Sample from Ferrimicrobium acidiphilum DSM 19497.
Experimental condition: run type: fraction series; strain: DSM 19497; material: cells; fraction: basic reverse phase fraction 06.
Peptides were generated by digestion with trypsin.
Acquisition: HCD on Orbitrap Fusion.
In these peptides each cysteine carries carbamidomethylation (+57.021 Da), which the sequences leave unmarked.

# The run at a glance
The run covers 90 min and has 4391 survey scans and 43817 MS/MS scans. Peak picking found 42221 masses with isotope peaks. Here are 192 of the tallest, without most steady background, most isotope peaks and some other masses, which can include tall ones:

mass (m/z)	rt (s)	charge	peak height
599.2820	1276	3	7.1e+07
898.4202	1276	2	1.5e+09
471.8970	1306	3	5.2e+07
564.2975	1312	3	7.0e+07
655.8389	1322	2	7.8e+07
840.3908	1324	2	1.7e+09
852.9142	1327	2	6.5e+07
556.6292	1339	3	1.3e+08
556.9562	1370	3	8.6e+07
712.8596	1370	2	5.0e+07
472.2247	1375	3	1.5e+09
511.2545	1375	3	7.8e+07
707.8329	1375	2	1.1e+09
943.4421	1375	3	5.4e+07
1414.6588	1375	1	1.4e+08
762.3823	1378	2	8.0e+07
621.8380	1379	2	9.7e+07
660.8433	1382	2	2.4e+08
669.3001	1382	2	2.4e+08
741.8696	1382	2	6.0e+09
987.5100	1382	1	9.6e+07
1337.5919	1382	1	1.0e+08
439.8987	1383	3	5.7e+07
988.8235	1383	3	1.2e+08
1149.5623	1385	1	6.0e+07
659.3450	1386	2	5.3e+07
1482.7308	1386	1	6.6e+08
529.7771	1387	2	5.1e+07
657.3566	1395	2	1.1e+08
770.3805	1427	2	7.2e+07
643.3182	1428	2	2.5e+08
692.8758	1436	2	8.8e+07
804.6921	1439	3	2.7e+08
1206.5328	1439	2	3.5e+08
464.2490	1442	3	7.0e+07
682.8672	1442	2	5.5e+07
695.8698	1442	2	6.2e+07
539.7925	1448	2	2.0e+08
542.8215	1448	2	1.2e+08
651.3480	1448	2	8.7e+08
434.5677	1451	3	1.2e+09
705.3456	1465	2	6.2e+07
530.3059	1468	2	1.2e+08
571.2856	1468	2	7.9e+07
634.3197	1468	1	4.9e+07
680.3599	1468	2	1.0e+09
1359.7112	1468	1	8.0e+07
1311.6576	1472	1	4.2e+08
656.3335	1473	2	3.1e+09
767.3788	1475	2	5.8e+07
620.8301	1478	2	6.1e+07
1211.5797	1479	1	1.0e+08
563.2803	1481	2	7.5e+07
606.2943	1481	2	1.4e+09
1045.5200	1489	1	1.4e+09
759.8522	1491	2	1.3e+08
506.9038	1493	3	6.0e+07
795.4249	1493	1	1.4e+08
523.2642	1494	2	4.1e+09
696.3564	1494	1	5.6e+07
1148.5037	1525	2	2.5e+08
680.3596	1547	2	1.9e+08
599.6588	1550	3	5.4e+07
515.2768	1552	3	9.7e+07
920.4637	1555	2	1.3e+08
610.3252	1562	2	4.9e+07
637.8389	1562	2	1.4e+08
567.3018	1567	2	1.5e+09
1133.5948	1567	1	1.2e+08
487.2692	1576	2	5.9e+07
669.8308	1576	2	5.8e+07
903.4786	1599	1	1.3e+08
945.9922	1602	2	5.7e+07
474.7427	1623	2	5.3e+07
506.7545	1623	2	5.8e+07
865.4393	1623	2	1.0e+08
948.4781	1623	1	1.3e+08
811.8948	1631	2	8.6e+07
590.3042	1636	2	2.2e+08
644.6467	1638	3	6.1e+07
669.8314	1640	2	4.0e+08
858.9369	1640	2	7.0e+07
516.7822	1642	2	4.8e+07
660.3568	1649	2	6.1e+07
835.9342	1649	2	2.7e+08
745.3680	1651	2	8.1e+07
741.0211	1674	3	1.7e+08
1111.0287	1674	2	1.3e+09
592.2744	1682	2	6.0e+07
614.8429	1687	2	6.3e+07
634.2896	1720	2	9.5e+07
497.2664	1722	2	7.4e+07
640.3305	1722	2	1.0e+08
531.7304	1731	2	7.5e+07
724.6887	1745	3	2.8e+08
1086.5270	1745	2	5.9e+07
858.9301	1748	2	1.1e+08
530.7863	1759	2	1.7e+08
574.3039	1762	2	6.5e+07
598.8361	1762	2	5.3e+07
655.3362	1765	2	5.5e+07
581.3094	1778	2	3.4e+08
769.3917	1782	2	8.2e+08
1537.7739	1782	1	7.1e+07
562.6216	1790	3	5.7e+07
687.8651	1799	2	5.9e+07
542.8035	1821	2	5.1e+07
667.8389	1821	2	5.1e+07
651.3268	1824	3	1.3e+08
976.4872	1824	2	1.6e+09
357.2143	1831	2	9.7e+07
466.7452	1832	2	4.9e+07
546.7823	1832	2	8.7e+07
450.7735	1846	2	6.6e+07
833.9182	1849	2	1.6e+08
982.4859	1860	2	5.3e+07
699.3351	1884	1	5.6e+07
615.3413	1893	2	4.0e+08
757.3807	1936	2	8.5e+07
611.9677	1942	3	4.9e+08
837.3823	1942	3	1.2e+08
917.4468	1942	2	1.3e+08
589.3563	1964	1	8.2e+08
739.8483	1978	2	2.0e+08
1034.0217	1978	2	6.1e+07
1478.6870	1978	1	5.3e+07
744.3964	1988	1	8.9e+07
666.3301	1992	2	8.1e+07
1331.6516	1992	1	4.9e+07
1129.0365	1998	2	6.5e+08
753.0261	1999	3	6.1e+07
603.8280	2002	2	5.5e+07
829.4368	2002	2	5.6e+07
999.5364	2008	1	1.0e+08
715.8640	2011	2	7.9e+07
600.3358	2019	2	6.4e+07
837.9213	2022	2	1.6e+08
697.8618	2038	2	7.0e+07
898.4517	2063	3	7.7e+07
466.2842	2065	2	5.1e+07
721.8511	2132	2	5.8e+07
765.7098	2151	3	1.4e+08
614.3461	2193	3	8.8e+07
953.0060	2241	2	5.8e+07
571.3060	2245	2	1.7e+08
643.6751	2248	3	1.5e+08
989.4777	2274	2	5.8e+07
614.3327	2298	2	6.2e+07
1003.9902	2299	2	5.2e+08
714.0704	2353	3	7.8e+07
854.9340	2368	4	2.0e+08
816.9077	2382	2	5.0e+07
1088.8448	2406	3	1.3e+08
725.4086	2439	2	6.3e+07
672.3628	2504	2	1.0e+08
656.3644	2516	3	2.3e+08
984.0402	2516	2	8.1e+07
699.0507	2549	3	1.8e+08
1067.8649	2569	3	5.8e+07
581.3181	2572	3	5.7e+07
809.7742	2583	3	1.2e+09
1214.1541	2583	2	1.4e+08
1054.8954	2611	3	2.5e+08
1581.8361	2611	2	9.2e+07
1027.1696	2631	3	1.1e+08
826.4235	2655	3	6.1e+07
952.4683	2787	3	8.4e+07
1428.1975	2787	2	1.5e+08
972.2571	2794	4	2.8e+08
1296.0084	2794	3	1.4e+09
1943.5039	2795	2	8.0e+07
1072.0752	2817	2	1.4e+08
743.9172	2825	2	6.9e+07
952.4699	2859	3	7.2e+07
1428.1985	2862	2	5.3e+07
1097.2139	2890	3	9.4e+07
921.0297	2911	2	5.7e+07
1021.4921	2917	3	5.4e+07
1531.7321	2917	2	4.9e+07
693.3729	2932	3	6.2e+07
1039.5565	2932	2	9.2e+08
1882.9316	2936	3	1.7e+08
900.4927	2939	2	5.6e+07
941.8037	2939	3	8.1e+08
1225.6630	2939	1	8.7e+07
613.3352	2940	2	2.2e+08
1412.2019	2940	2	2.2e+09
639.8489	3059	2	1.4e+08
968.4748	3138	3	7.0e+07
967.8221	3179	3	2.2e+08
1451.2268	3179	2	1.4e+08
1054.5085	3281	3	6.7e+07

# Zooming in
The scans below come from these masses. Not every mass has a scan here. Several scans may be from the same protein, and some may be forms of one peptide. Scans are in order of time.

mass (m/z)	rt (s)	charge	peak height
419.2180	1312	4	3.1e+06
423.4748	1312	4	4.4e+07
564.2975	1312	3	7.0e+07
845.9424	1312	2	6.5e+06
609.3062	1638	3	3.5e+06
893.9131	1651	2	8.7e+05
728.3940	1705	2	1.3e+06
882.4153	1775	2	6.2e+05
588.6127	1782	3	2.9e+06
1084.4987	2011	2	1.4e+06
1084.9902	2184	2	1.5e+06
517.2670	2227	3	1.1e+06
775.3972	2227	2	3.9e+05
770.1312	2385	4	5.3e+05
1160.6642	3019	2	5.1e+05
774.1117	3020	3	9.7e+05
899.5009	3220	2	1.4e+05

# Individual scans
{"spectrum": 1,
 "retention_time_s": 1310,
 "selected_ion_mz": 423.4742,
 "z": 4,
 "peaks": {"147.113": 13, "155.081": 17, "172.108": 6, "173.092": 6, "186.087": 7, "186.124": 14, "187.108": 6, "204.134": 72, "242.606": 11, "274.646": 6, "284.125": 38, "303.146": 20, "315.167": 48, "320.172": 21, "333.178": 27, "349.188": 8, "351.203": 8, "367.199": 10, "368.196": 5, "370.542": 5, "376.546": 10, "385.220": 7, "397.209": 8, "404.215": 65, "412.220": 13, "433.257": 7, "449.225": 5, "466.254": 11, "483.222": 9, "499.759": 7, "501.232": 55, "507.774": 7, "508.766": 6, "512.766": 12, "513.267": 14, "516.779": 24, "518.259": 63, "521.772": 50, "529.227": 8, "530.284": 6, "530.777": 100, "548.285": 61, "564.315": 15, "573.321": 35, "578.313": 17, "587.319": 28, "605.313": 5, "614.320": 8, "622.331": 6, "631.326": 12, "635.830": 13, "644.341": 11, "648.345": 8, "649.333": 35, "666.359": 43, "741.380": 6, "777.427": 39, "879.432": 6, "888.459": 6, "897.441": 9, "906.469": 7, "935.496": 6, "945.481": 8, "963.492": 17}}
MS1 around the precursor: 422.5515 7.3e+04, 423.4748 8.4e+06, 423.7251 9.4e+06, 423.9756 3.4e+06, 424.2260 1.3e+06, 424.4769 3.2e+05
Best candidate: YRLDTKPGEINAEGK
Estimated confidence: almost certain
What each peak is:
147.113	y1+
155.081	int(PG)
186.087	int(NA)
186.124	y2-H2O+
187.108	y2-NH3+
204.134	y2+
274.646	b4++
284.125	int(PGE)
303.146	b2-NH3+
315.167	y3-H2O+
320.172	b2+
333.178	y3+
385.220	int(RLD)
397.209	int(PGEI)
404.215	y4+
412.220	int(KPGE)
433.257	b3+
449.225	y9-NH3++
466.254	b8++
501.232	y5-NH3+
513.267	y10-NH3++
518.259	y5+
530.777	b9++
548.285	b4+
578.313	b10-H2O++
587.319	b10++
614.320	y6-NH3+
631.326	b5-H2O+
635.830	b11-NH3++
644.341	b11++
649.333	b5+
777.427	b6+
897.441	y9-NH3+

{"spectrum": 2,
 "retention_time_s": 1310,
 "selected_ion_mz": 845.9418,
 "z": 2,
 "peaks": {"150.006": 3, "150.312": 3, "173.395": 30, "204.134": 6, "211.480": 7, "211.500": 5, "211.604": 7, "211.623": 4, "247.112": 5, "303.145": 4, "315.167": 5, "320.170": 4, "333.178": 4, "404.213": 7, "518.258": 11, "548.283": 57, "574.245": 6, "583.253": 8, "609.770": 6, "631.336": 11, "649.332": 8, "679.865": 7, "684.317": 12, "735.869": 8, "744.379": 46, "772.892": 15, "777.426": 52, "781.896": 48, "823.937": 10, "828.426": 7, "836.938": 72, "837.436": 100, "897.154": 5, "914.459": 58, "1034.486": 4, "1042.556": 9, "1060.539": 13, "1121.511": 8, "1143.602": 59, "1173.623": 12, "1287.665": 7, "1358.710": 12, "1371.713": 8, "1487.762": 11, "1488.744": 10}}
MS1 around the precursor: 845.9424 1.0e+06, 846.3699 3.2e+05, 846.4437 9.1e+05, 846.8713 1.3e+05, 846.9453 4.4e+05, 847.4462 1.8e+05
Same neutral mass as scan 1, in a different charge state and at about the same time. Shared peaks include scan 1's b2+, b4+, b5+, b6+, y2+, y3+, y4+ and y5+.
Best candidate: YRLDTKPGEINAEGK
Estimated confidence: almost certain
What each peak is:
204.134	y2+
303.145	b2-NH3+
315.167	y3-H2O+
320.170	b2+
333.178	y3+
404.213	y4+
518.258	y5+
548.283	b4+
631.336	y6+
649.332	b5+
679.865	b12++
735.869	b13-NH3++
744.379	b13++
772.892	b14++
777.426	b6+
836.938	p-H2O++
837.436	p-NH3++
914.459	y9+
1042.556	y10+
1060.539	b9+
1143.602	y11+
1173.623	b10+
1287.665	b11+
1358.710	b12+
1371.713	y13+
1487.762	b13+

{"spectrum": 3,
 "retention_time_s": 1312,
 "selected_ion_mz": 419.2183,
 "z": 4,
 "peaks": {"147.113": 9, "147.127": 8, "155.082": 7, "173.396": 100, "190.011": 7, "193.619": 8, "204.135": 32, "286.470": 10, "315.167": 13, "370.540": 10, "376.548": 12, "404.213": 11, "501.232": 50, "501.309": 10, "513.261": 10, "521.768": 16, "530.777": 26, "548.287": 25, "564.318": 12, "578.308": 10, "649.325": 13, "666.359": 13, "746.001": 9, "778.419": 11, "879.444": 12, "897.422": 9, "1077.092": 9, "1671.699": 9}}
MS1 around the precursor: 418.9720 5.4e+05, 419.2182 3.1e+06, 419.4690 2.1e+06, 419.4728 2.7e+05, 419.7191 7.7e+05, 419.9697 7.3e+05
Against scan 1, the neutral mass is about 17.02 Da lighter. Recurring here: scan 1's b4+, b5+, b9++, y1+, y2+ and y4+. Moved by the same mass: that scan's y5+ to 501.232.
Best candidate: YRLDTKPGEIN(-17.03)AEGK
Estimated confidence: more likely than not
What each peak is:
147.113	y1+
155.082	int(PG)
204.135	y2+
315.167	y3-H2O+
404.213	y4+
501.232	y5+
513.261	y10++
521.768	b9-H2O++
530.777	b9++
548.287	b4+
578.308	b10-H2O++
649.325	b5+
897.422	y9+

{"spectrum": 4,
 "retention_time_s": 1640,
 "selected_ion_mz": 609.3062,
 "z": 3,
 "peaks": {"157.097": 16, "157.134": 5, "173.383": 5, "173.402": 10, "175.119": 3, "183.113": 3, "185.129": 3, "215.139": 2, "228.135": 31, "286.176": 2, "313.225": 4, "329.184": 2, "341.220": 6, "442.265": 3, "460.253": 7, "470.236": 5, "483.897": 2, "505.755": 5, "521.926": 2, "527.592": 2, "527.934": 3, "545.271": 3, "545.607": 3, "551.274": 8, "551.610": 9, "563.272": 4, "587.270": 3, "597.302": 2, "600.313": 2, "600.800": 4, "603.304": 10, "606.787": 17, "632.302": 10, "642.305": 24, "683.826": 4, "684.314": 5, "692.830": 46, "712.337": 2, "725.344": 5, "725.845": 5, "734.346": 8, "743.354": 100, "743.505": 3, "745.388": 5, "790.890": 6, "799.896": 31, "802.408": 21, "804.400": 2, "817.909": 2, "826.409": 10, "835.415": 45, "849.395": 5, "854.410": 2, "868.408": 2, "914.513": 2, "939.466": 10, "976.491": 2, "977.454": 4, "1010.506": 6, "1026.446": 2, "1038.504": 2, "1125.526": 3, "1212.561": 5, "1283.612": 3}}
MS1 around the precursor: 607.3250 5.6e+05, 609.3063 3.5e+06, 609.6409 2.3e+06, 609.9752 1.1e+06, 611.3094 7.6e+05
Best candidate: GVALTTASDAHGLGDVADR
Estimated confidence: almost certain
What each peak is:
157.097	b2+
157.134	int(AL-CO)
175.119	y1+
185.129	int(AL)
215.139	int(LT)
228.135	b3+
286.176	int(ALT)
313.225	a4+
341.220	b4+
442.265	b5+
460.253	y4+
470.236	y9++
505.755	y10++
563.272	y11++
603.304	p-H2O+++
606.787	y12++
632.302	y6+
642.305	y13++
683.826	b15++
684.314	y14-NH3++
692.830	y14++
734.346	y15-H2O++
743.354	y15++
745.388	y7+
790.890	y16-H2O++
799.896	y16++
802.408	y8+
826.409	b18++
835.415	y17++
939.466	y9+
1010.506	y10+
1125.526	y11+
1212.561	y12+
1283.612	y13+

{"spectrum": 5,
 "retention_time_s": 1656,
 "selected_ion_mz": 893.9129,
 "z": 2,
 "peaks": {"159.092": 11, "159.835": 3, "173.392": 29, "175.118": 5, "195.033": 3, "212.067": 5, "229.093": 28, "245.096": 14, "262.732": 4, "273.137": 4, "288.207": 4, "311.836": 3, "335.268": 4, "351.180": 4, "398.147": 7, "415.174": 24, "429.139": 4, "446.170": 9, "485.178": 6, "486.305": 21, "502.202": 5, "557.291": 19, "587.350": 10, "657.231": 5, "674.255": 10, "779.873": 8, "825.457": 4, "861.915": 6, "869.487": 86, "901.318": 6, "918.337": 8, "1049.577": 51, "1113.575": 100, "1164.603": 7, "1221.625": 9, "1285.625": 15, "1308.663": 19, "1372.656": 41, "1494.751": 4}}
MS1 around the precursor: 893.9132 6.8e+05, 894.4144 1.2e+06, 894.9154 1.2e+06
Best candidate: NNWSGDPM(+15.99)PGGATPTLR
Estimated confidence: almost certain
What each peak is:
159.092	immonium W
175.118	y1+
212.067	b2-NH3+
229.093	b2+
245.096	int(PM(+15.99))
288.207	y2+
398.147	b3-NH3+
415.174	b3+
446.170	int(WSGD)
485.178	b4-NH3+
486.305	y4+
502.202	b4+
557.291	y11++
587.350	y5+
657.231	b6-NH3+
674.255	b6+
779.873	y15++
861.915	p-CH4SO++
869.487	y9+
901.318	b8-NH3+
918.337	b8+
1049.577	y11-CH4SO+
1113.575	y11+
1164.603	y12-CH4SO+
1221.625	y13-CH4SO+
1285.625	y13+
1308.663	y14-CH4SO+
1372.656	y14+

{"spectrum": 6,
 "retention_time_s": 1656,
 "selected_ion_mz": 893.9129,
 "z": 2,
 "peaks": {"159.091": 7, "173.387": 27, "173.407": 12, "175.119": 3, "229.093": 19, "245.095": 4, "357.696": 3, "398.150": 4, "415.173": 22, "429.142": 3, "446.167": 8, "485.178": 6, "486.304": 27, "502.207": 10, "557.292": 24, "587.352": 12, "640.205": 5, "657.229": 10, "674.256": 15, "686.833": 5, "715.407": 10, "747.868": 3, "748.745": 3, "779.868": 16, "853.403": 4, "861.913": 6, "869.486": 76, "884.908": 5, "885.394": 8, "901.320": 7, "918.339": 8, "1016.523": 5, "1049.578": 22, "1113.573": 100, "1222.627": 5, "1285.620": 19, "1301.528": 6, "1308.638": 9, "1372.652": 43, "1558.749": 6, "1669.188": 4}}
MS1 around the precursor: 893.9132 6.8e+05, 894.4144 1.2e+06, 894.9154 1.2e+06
Same precursor as scan 5 and at about the same time. Shared peaks include scan 5's y4+, y5+, y9+, y11+, y11++, y13+, y14+ and y15++.
Best candidate: NNWSGDPM(+15.99)PGGATPTLR
Estimated confidence: almost certain
What each peak is:
159.091	immonium W
175.119	y1+
229.093	b2+
245.095	int(PM(+15.99))
398.150	b3-NH3+
415.173	b3+
446.167	int(WSGD)
485.178	b4-NH3+
486.304	y4+
502.207	b4+
557.292	y11++
587.352	y5+
657.229	b6-NH3+
674.256	b6+
686.833	y14++
715.407	y7+
747.868	y15-CH4SO++
779.868	y15++
861.913	p-CH4SO++
869.486	y9+
884.908	p-H2O++
885.394	p-NH3++
901.320	b8-NH3+
918.339	b8+
1016.523	y10+
1049.578	y11-CH4SO+
1113.573	y11+
1285.620	y13+
1301.528	b13+
1372.652	y14+
1558.749	y15+

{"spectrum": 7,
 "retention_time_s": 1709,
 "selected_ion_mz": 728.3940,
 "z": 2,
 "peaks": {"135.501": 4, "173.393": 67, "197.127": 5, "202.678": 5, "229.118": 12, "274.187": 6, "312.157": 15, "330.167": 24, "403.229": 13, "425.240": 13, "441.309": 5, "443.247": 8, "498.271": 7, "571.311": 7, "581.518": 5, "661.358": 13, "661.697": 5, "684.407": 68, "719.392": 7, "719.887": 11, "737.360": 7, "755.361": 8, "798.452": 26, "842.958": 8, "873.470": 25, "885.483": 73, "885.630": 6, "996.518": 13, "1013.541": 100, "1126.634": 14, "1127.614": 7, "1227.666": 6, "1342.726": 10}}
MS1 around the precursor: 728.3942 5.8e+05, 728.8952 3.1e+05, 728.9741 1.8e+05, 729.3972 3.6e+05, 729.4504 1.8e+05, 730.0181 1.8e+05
Best candidate: IDTIQSNPAIEVR
Estimated confidence: almost certain
What each peak is:
229.118	b2+
274.187	y2+
312.157	b3-H2O+
330.167	b3+
403.229	y3+
425.240	b4-H2O+
443.247	b4+
498.271	y9-H2O++
571.311	b5+
684.407	y6+
719.392	p-H2O++
719.887	p-NH3++
755.361	b7-NH3+
798.452	y7+
885.483	y8+
996.518	y9-NH3+
1013.541	y9+
1126.634	y10+
1227.666	y11+

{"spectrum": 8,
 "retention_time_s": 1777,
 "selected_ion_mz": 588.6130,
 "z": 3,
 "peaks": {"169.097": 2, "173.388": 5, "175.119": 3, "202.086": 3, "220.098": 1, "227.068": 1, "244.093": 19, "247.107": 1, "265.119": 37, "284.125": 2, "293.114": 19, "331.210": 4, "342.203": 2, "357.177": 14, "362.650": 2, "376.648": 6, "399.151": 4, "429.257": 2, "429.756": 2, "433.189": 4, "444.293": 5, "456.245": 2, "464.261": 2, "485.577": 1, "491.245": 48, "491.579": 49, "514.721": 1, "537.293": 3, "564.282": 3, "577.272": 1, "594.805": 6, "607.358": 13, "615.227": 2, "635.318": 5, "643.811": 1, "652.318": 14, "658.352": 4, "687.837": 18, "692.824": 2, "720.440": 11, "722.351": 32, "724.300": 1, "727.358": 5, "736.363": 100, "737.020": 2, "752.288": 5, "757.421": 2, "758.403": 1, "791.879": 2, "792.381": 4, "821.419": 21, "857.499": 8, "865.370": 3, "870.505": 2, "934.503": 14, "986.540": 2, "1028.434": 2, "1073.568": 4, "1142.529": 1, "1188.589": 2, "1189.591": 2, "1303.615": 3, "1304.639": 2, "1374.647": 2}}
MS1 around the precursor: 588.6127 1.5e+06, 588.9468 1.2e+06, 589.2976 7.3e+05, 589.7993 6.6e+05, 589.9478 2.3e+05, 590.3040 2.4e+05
Best candidate: YEPADDSEHLYLGVR
Estimated confidence: almost certain
What each peak is:
169.097	int(PA)
175.119	y1+
265.119	a2+
284.125	int(PAD)
293.114	b2+
331.210	y3+
399.151	int(PADD)
429.257	y7++
429.756	y7++ isotope
444.293	y4+
491.245	y13+++
491.579	y13+++ isotope
537.293	y9++
594.805	y10++
607.358	y5+
615.227	int(PADDSE)
643.811	y11-NH3++
652.318	y11++
687.837	y12++
720.440	y6+
727.358	y13-H2O++
736.363	y13++
791.879	y14-H2O++
792.381	y14-H2O++ isotope
857.499	y7+
986.540	y8+
1073.568	y9+
1188.589	y10+
1189.591	y10+ isotope
1303.615	y11+
Probable co-eluting peptide: DQLVSALM(+15.99)ER, charge 2, m/z 589.30; its peaks: b2+ 244.093, b3+ 357.177, b4+ 456.245, y4+ 564.282, y5+ 635.318, y6+ 722.351, y7+ 821.419, y8+ 934.503

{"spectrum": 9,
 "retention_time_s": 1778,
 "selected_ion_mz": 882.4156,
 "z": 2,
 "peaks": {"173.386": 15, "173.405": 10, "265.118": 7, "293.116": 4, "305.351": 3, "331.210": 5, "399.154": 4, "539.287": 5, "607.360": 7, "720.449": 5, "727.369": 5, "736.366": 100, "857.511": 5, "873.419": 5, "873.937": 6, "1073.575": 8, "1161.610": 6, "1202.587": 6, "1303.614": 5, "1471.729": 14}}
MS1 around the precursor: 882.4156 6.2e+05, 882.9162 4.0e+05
Same neutral mass as scan 8, in a different charge state and at about the same time. The peaks in common include that scan's b2+, y3+, y5+, y6+, y7+, y9+, y11+ and y13++.
Best candidate: YEPADDSEHLYLGVR
Estimated confidence: almost certain
What each peak is:
265.118	a2+
293.116	b2+
331.210	y3+
399.154	int(PADD)
607.360	y5+
720.449	y6+
727.369	y13-H2O++
736.366	y13++
857.511	y7+
873.419	p-H2O++
1073.575	y9+
1303.614	y11+
1471.729	y13+

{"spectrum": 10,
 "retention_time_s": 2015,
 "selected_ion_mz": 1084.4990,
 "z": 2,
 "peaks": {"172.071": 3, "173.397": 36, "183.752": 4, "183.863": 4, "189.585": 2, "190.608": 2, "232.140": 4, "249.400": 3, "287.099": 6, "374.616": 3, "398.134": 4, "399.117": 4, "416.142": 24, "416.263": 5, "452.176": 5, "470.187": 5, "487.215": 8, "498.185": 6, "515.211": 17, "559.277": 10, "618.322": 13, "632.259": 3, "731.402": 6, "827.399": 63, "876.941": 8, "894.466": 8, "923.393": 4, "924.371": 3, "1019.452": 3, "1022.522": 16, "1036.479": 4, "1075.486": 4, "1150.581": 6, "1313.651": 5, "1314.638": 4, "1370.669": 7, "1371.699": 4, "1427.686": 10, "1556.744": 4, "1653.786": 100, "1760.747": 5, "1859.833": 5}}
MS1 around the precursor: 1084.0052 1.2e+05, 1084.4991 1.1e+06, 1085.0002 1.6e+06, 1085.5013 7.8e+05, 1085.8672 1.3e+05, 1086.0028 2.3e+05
Best candidate: NGDEVPEGGYQGAYISDLAGR
Estimated confidence: almost certain
What each peak is:
172.071	b2+
232.140	y2+
287.099	b3+
398.134	b4-H2O+
399.117	b4-NH3+
416.142	b4+
416.263	y4+
487.215	a5+
498.185	b5-NH3+
515.211	b5+
618.322	y6+
731.402	y7+
827.399	y16++
876.941	y17++
894.466	y8+
1022.522	y10+
1075.486	p-H2O++
1150.581	y11+
1313.651	y12+
1370.669	y13+
1427.686	y14+
1556.744	y15+
1653.786	y16+

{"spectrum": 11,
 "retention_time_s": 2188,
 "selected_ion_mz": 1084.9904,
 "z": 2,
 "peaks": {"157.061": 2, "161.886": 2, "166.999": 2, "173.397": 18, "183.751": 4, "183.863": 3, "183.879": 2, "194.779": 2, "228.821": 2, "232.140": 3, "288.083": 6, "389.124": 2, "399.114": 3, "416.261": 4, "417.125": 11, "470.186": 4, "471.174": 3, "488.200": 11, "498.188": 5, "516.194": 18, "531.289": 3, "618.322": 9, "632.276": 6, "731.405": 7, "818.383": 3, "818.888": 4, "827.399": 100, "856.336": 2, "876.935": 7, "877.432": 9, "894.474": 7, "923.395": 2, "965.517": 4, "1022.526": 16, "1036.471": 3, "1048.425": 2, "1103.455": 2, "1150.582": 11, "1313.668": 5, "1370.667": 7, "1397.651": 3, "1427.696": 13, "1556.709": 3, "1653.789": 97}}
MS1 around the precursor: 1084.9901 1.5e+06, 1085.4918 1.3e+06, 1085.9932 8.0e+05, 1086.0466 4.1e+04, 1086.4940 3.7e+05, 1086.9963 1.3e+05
Against scan 10, this peptide measures about 0.98 Da heavier. Shared peaks include that scan's y10+, y11+, y12+, y13+, y14+, y16+, y16++ and y17++. Moved by the same mass: scan 10's b3+ to 288.083, b4+ to 417.125, b5+ to 516.194.
Best candidate: N(+0.98)GDEVPEGGYQGAYISDLAGR
Estimated confidence: almost certain
What each peak is:
232.140	y2+
288.083	b3+
399.114	b4-H2O+
416.261	y4+
417.125	b4+
488.200	a5+
498.188	b5-H2O+
516.194	b5+
531.289	y5+
618.322	y6+
731.405	y7+
818.383	y16-H2O++
818.888	y16-NH3++
827.399	y16++
856.336	b9+
876.935	y17++
877.432	y8-NH3+
894.474	y8+
965.517	y9+
1022.526	y10+
1150.582	y11+
1313.668	y12+
1370.667	y13+
1427.696	y14+
1653.789	y16+

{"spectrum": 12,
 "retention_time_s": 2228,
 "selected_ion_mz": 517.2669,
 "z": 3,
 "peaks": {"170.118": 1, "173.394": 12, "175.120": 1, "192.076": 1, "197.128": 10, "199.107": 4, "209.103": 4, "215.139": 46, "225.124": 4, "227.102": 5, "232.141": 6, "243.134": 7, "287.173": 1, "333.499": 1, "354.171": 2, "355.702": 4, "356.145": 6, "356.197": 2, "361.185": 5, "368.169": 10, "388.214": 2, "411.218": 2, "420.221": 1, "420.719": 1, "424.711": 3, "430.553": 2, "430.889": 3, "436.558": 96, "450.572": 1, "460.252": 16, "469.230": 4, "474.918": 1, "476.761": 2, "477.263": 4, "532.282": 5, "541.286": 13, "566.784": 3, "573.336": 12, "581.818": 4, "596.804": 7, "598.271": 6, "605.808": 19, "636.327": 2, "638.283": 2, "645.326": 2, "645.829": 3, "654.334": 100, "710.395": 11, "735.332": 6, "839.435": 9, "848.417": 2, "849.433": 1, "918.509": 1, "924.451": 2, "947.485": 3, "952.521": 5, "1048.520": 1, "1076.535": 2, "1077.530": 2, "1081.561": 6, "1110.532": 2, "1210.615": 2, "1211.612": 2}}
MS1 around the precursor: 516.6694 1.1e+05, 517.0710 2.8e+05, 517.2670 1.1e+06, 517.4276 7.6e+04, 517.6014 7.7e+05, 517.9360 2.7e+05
Best candidate: Q(+0.98)IPEELEHLVEGR
Estimated confidence: almost certain
What each peak is:
175.120	y1+
199.107	int(PE-CO)
215.139	a2+
225.124	b2-H2O+
227.102	int(PE)
232.141	y2+
243.134	b2+
287.173	y5++
355.702	y6++
356.145	int(PEE)
361.185	y3+
411.218	y7-H2O++
420.221	y7++
436.558	y11+++
460.252	y4+
469.230	b4+
476.761	y8++
532.282	y9-H2O++
541.286	y9++
573.336	y5+
596.804	y10-H2O++
598.271	b5+
605.808	y10++
645.326	y11-H2O++
645.829	y11-H2O++ isotope
654.334	y11++
710.395	y6+
735.332	int(PEELEH)
839.435	y7+
952.521	y8+
1081.561	y9+
1210.615	y10+
1211.612	y10+ isotope

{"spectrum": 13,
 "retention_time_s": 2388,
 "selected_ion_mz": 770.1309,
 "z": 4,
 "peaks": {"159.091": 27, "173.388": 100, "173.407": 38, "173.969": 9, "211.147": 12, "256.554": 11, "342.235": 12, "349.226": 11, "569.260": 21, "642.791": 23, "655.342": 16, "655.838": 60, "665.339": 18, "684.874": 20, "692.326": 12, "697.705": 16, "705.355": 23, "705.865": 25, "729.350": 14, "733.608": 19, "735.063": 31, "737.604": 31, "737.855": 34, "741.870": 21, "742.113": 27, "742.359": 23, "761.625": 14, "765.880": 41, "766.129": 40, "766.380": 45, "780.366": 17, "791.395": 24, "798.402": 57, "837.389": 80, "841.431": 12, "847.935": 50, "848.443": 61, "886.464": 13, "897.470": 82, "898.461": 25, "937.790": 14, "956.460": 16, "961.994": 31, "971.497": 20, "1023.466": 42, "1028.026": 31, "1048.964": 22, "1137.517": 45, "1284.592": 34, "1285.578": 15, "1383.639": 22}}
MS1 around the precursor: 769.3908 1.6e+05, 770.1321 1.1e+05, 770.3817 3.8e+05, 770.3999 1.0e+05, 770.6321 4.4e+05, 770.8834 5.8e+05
Best candidate: LPGTTASTNNARPQWVVFNWGDFHSFK
Estimated confidence: highly likely
What each peak is:
159.091	immonium W
211.147	b2+
569.260	y9++
642.791	y10++
665.339	y5+
692.326	y11++
705.355	b14++
741.870	y12++
765.880	p-NH3++++
766.129	p-NH3++++ isotope
766.380	p-NH3++++ 2nd isotope
780.366	y6+
798.402	b15++
837.389	y7+
847.935	b16++
848.443	b16++ isotope
897.470	b17++
956.460	y25+++
961.994	b18-H2O++
1023.466	y8+
1028.026	b19++
1137.517	y9+
1284.592	y10+
1383.639	y11+

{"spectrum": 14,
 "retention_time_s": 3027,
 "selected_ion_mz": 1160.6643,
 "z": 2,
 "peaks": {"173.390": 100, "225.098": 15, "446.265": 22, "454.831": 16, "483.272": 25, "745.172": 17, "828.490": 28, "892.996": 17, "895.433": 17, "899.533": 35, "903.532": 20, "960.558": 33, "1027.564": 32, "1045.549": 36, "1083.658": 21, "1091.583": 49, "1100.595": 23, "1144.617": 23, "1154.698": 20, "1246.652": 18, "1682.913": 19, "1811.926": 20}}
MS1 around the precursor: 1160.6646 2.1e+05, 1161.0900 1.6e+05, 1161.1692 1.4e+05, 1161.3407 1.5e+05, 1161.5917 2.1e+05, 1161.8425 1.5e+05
Best candidate: IGILIEGADNGLAAIAPALTAISR
Estimated confidence: about even
What each peak is:
446.265	y4+
828.490	y8+
899.533	y9+
1083.658	y11+
1154.698	y12+

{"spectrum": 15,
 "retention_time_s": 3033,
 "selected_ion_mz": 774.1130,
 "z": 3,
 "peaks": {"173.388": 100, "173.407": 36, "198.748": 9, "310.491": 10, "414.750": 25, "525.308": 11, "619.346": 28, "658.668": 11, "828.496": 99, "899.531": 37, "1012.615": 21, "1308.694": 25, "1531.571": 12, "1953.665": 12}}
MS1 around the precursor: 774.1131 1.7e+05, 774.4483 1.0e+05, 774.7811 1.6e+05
Best candidate: IGILIEGADNGLAAIAPALTAISR
Estimated confidence: about even
What each peak is:
414.750	y8++
828.496	y8+
899.531	y9+
1012.615	y10+

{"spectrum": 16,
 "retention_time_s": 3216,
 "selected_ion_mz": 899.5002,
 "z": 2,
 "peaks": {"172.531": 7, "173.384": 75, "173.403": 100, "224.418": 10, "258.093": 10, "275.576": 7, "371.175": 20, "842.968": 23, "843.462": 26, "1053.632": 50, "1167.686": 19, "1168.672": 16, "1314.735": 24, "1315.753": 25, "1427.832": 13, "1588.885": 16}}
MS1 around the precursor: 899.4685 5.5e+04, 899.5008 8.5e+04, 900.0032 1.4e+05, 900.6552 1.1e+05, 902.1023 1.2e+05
Best candidate: IPCLFNPAELLLQ(+0.98)LR
Estimated confidence: more likely than not
What each peak is:
371.175	b3+
842.968	y14++
843.462	y14++ isotope
1053.632	y9+
1167.686	y10+
1314.735	y11+
1427.832	y12+

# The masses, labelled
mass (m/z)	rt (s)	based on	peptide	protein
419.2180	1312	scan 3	YRLDTKPGEIN(-17.03)AEGK (uncertain)	Lipoprotein (A0A0D8FY41), if the peptide is right
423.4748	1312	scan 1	YRLDTKPGEINAEGK	Lipoprotein (A0A0D8FY41)
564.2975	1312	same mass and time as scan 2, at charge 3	YRLDTKPGEINAEGK	Lipoprotein (A0A0D8FY41)
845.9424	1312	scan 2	YRLDTKPGEINAEGK	Lipoprotein (A0A0D8FY41)
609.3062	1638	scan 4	GVALTTASDAHGLGDVADR	Histidinol-phosphatase (A0A0D8FTC4)
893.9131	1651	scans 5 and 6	NNWSGDPM(+15.99)PGGATPTLR	LysM domain protein (A0A0D8FQV6)
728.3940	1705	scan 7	IDTIQSNPAIEVR	pheT
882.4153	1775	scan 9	YEPADDSEHLYLGVR	pheT
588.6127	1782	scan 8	YEPADDSEHLYLGVR	pheT
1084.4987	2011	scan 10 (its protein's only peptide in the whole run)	NGDEVPEGGYQGAYISDLAGR	argS (rests on one peptide)
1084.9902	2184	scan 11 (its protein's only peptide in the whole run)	N(+0.98)GDEVPEGGYQGAYISDLAGR	argS (rests on one peptide)
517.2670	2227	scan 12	Q(+0.98)IPEELEHLVEGR	pheT
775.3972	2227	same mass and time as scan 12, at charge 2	Q(+0.98)IPEELEHLVEGR	pheT
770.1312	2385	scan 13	LPGTTASTNNARPQWVVFNWGDFHSFK	LysM domain protein (A0A0D8FQV6)
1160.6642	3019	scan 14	IGILIEGADNGLAAIAPALTAISR (uncertain)	pheT, if the peptide is right
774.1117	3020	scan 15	IGILIEGADNGLAAIAPALTAISR (uncertain)	pheT, if the peptide is right
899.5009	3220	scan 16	IPCLFNPAELLLQ(+0.98)LR (uncertain)	LysM domain protein (A0A0D8FQV6), if the peptide is right

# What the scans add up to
- Scans 5, 6 and 13: 2 peptides of LysM domain protein (FEAC_27610, A0A0D8FQV6). These scans cover residues 33-49 and 90-116 of its 218 residues. Scan 16 may belong here too.
- Scans 7, 8, 9 and 12: 3 peptides of Phenylalanine--tRNA ligase beta subunit (pheT, A0A0D8FSR6). These scans cover residues 406-418, 677-689 and 757-771 of its 807 residues. Scans 14 and 15 may belong here too.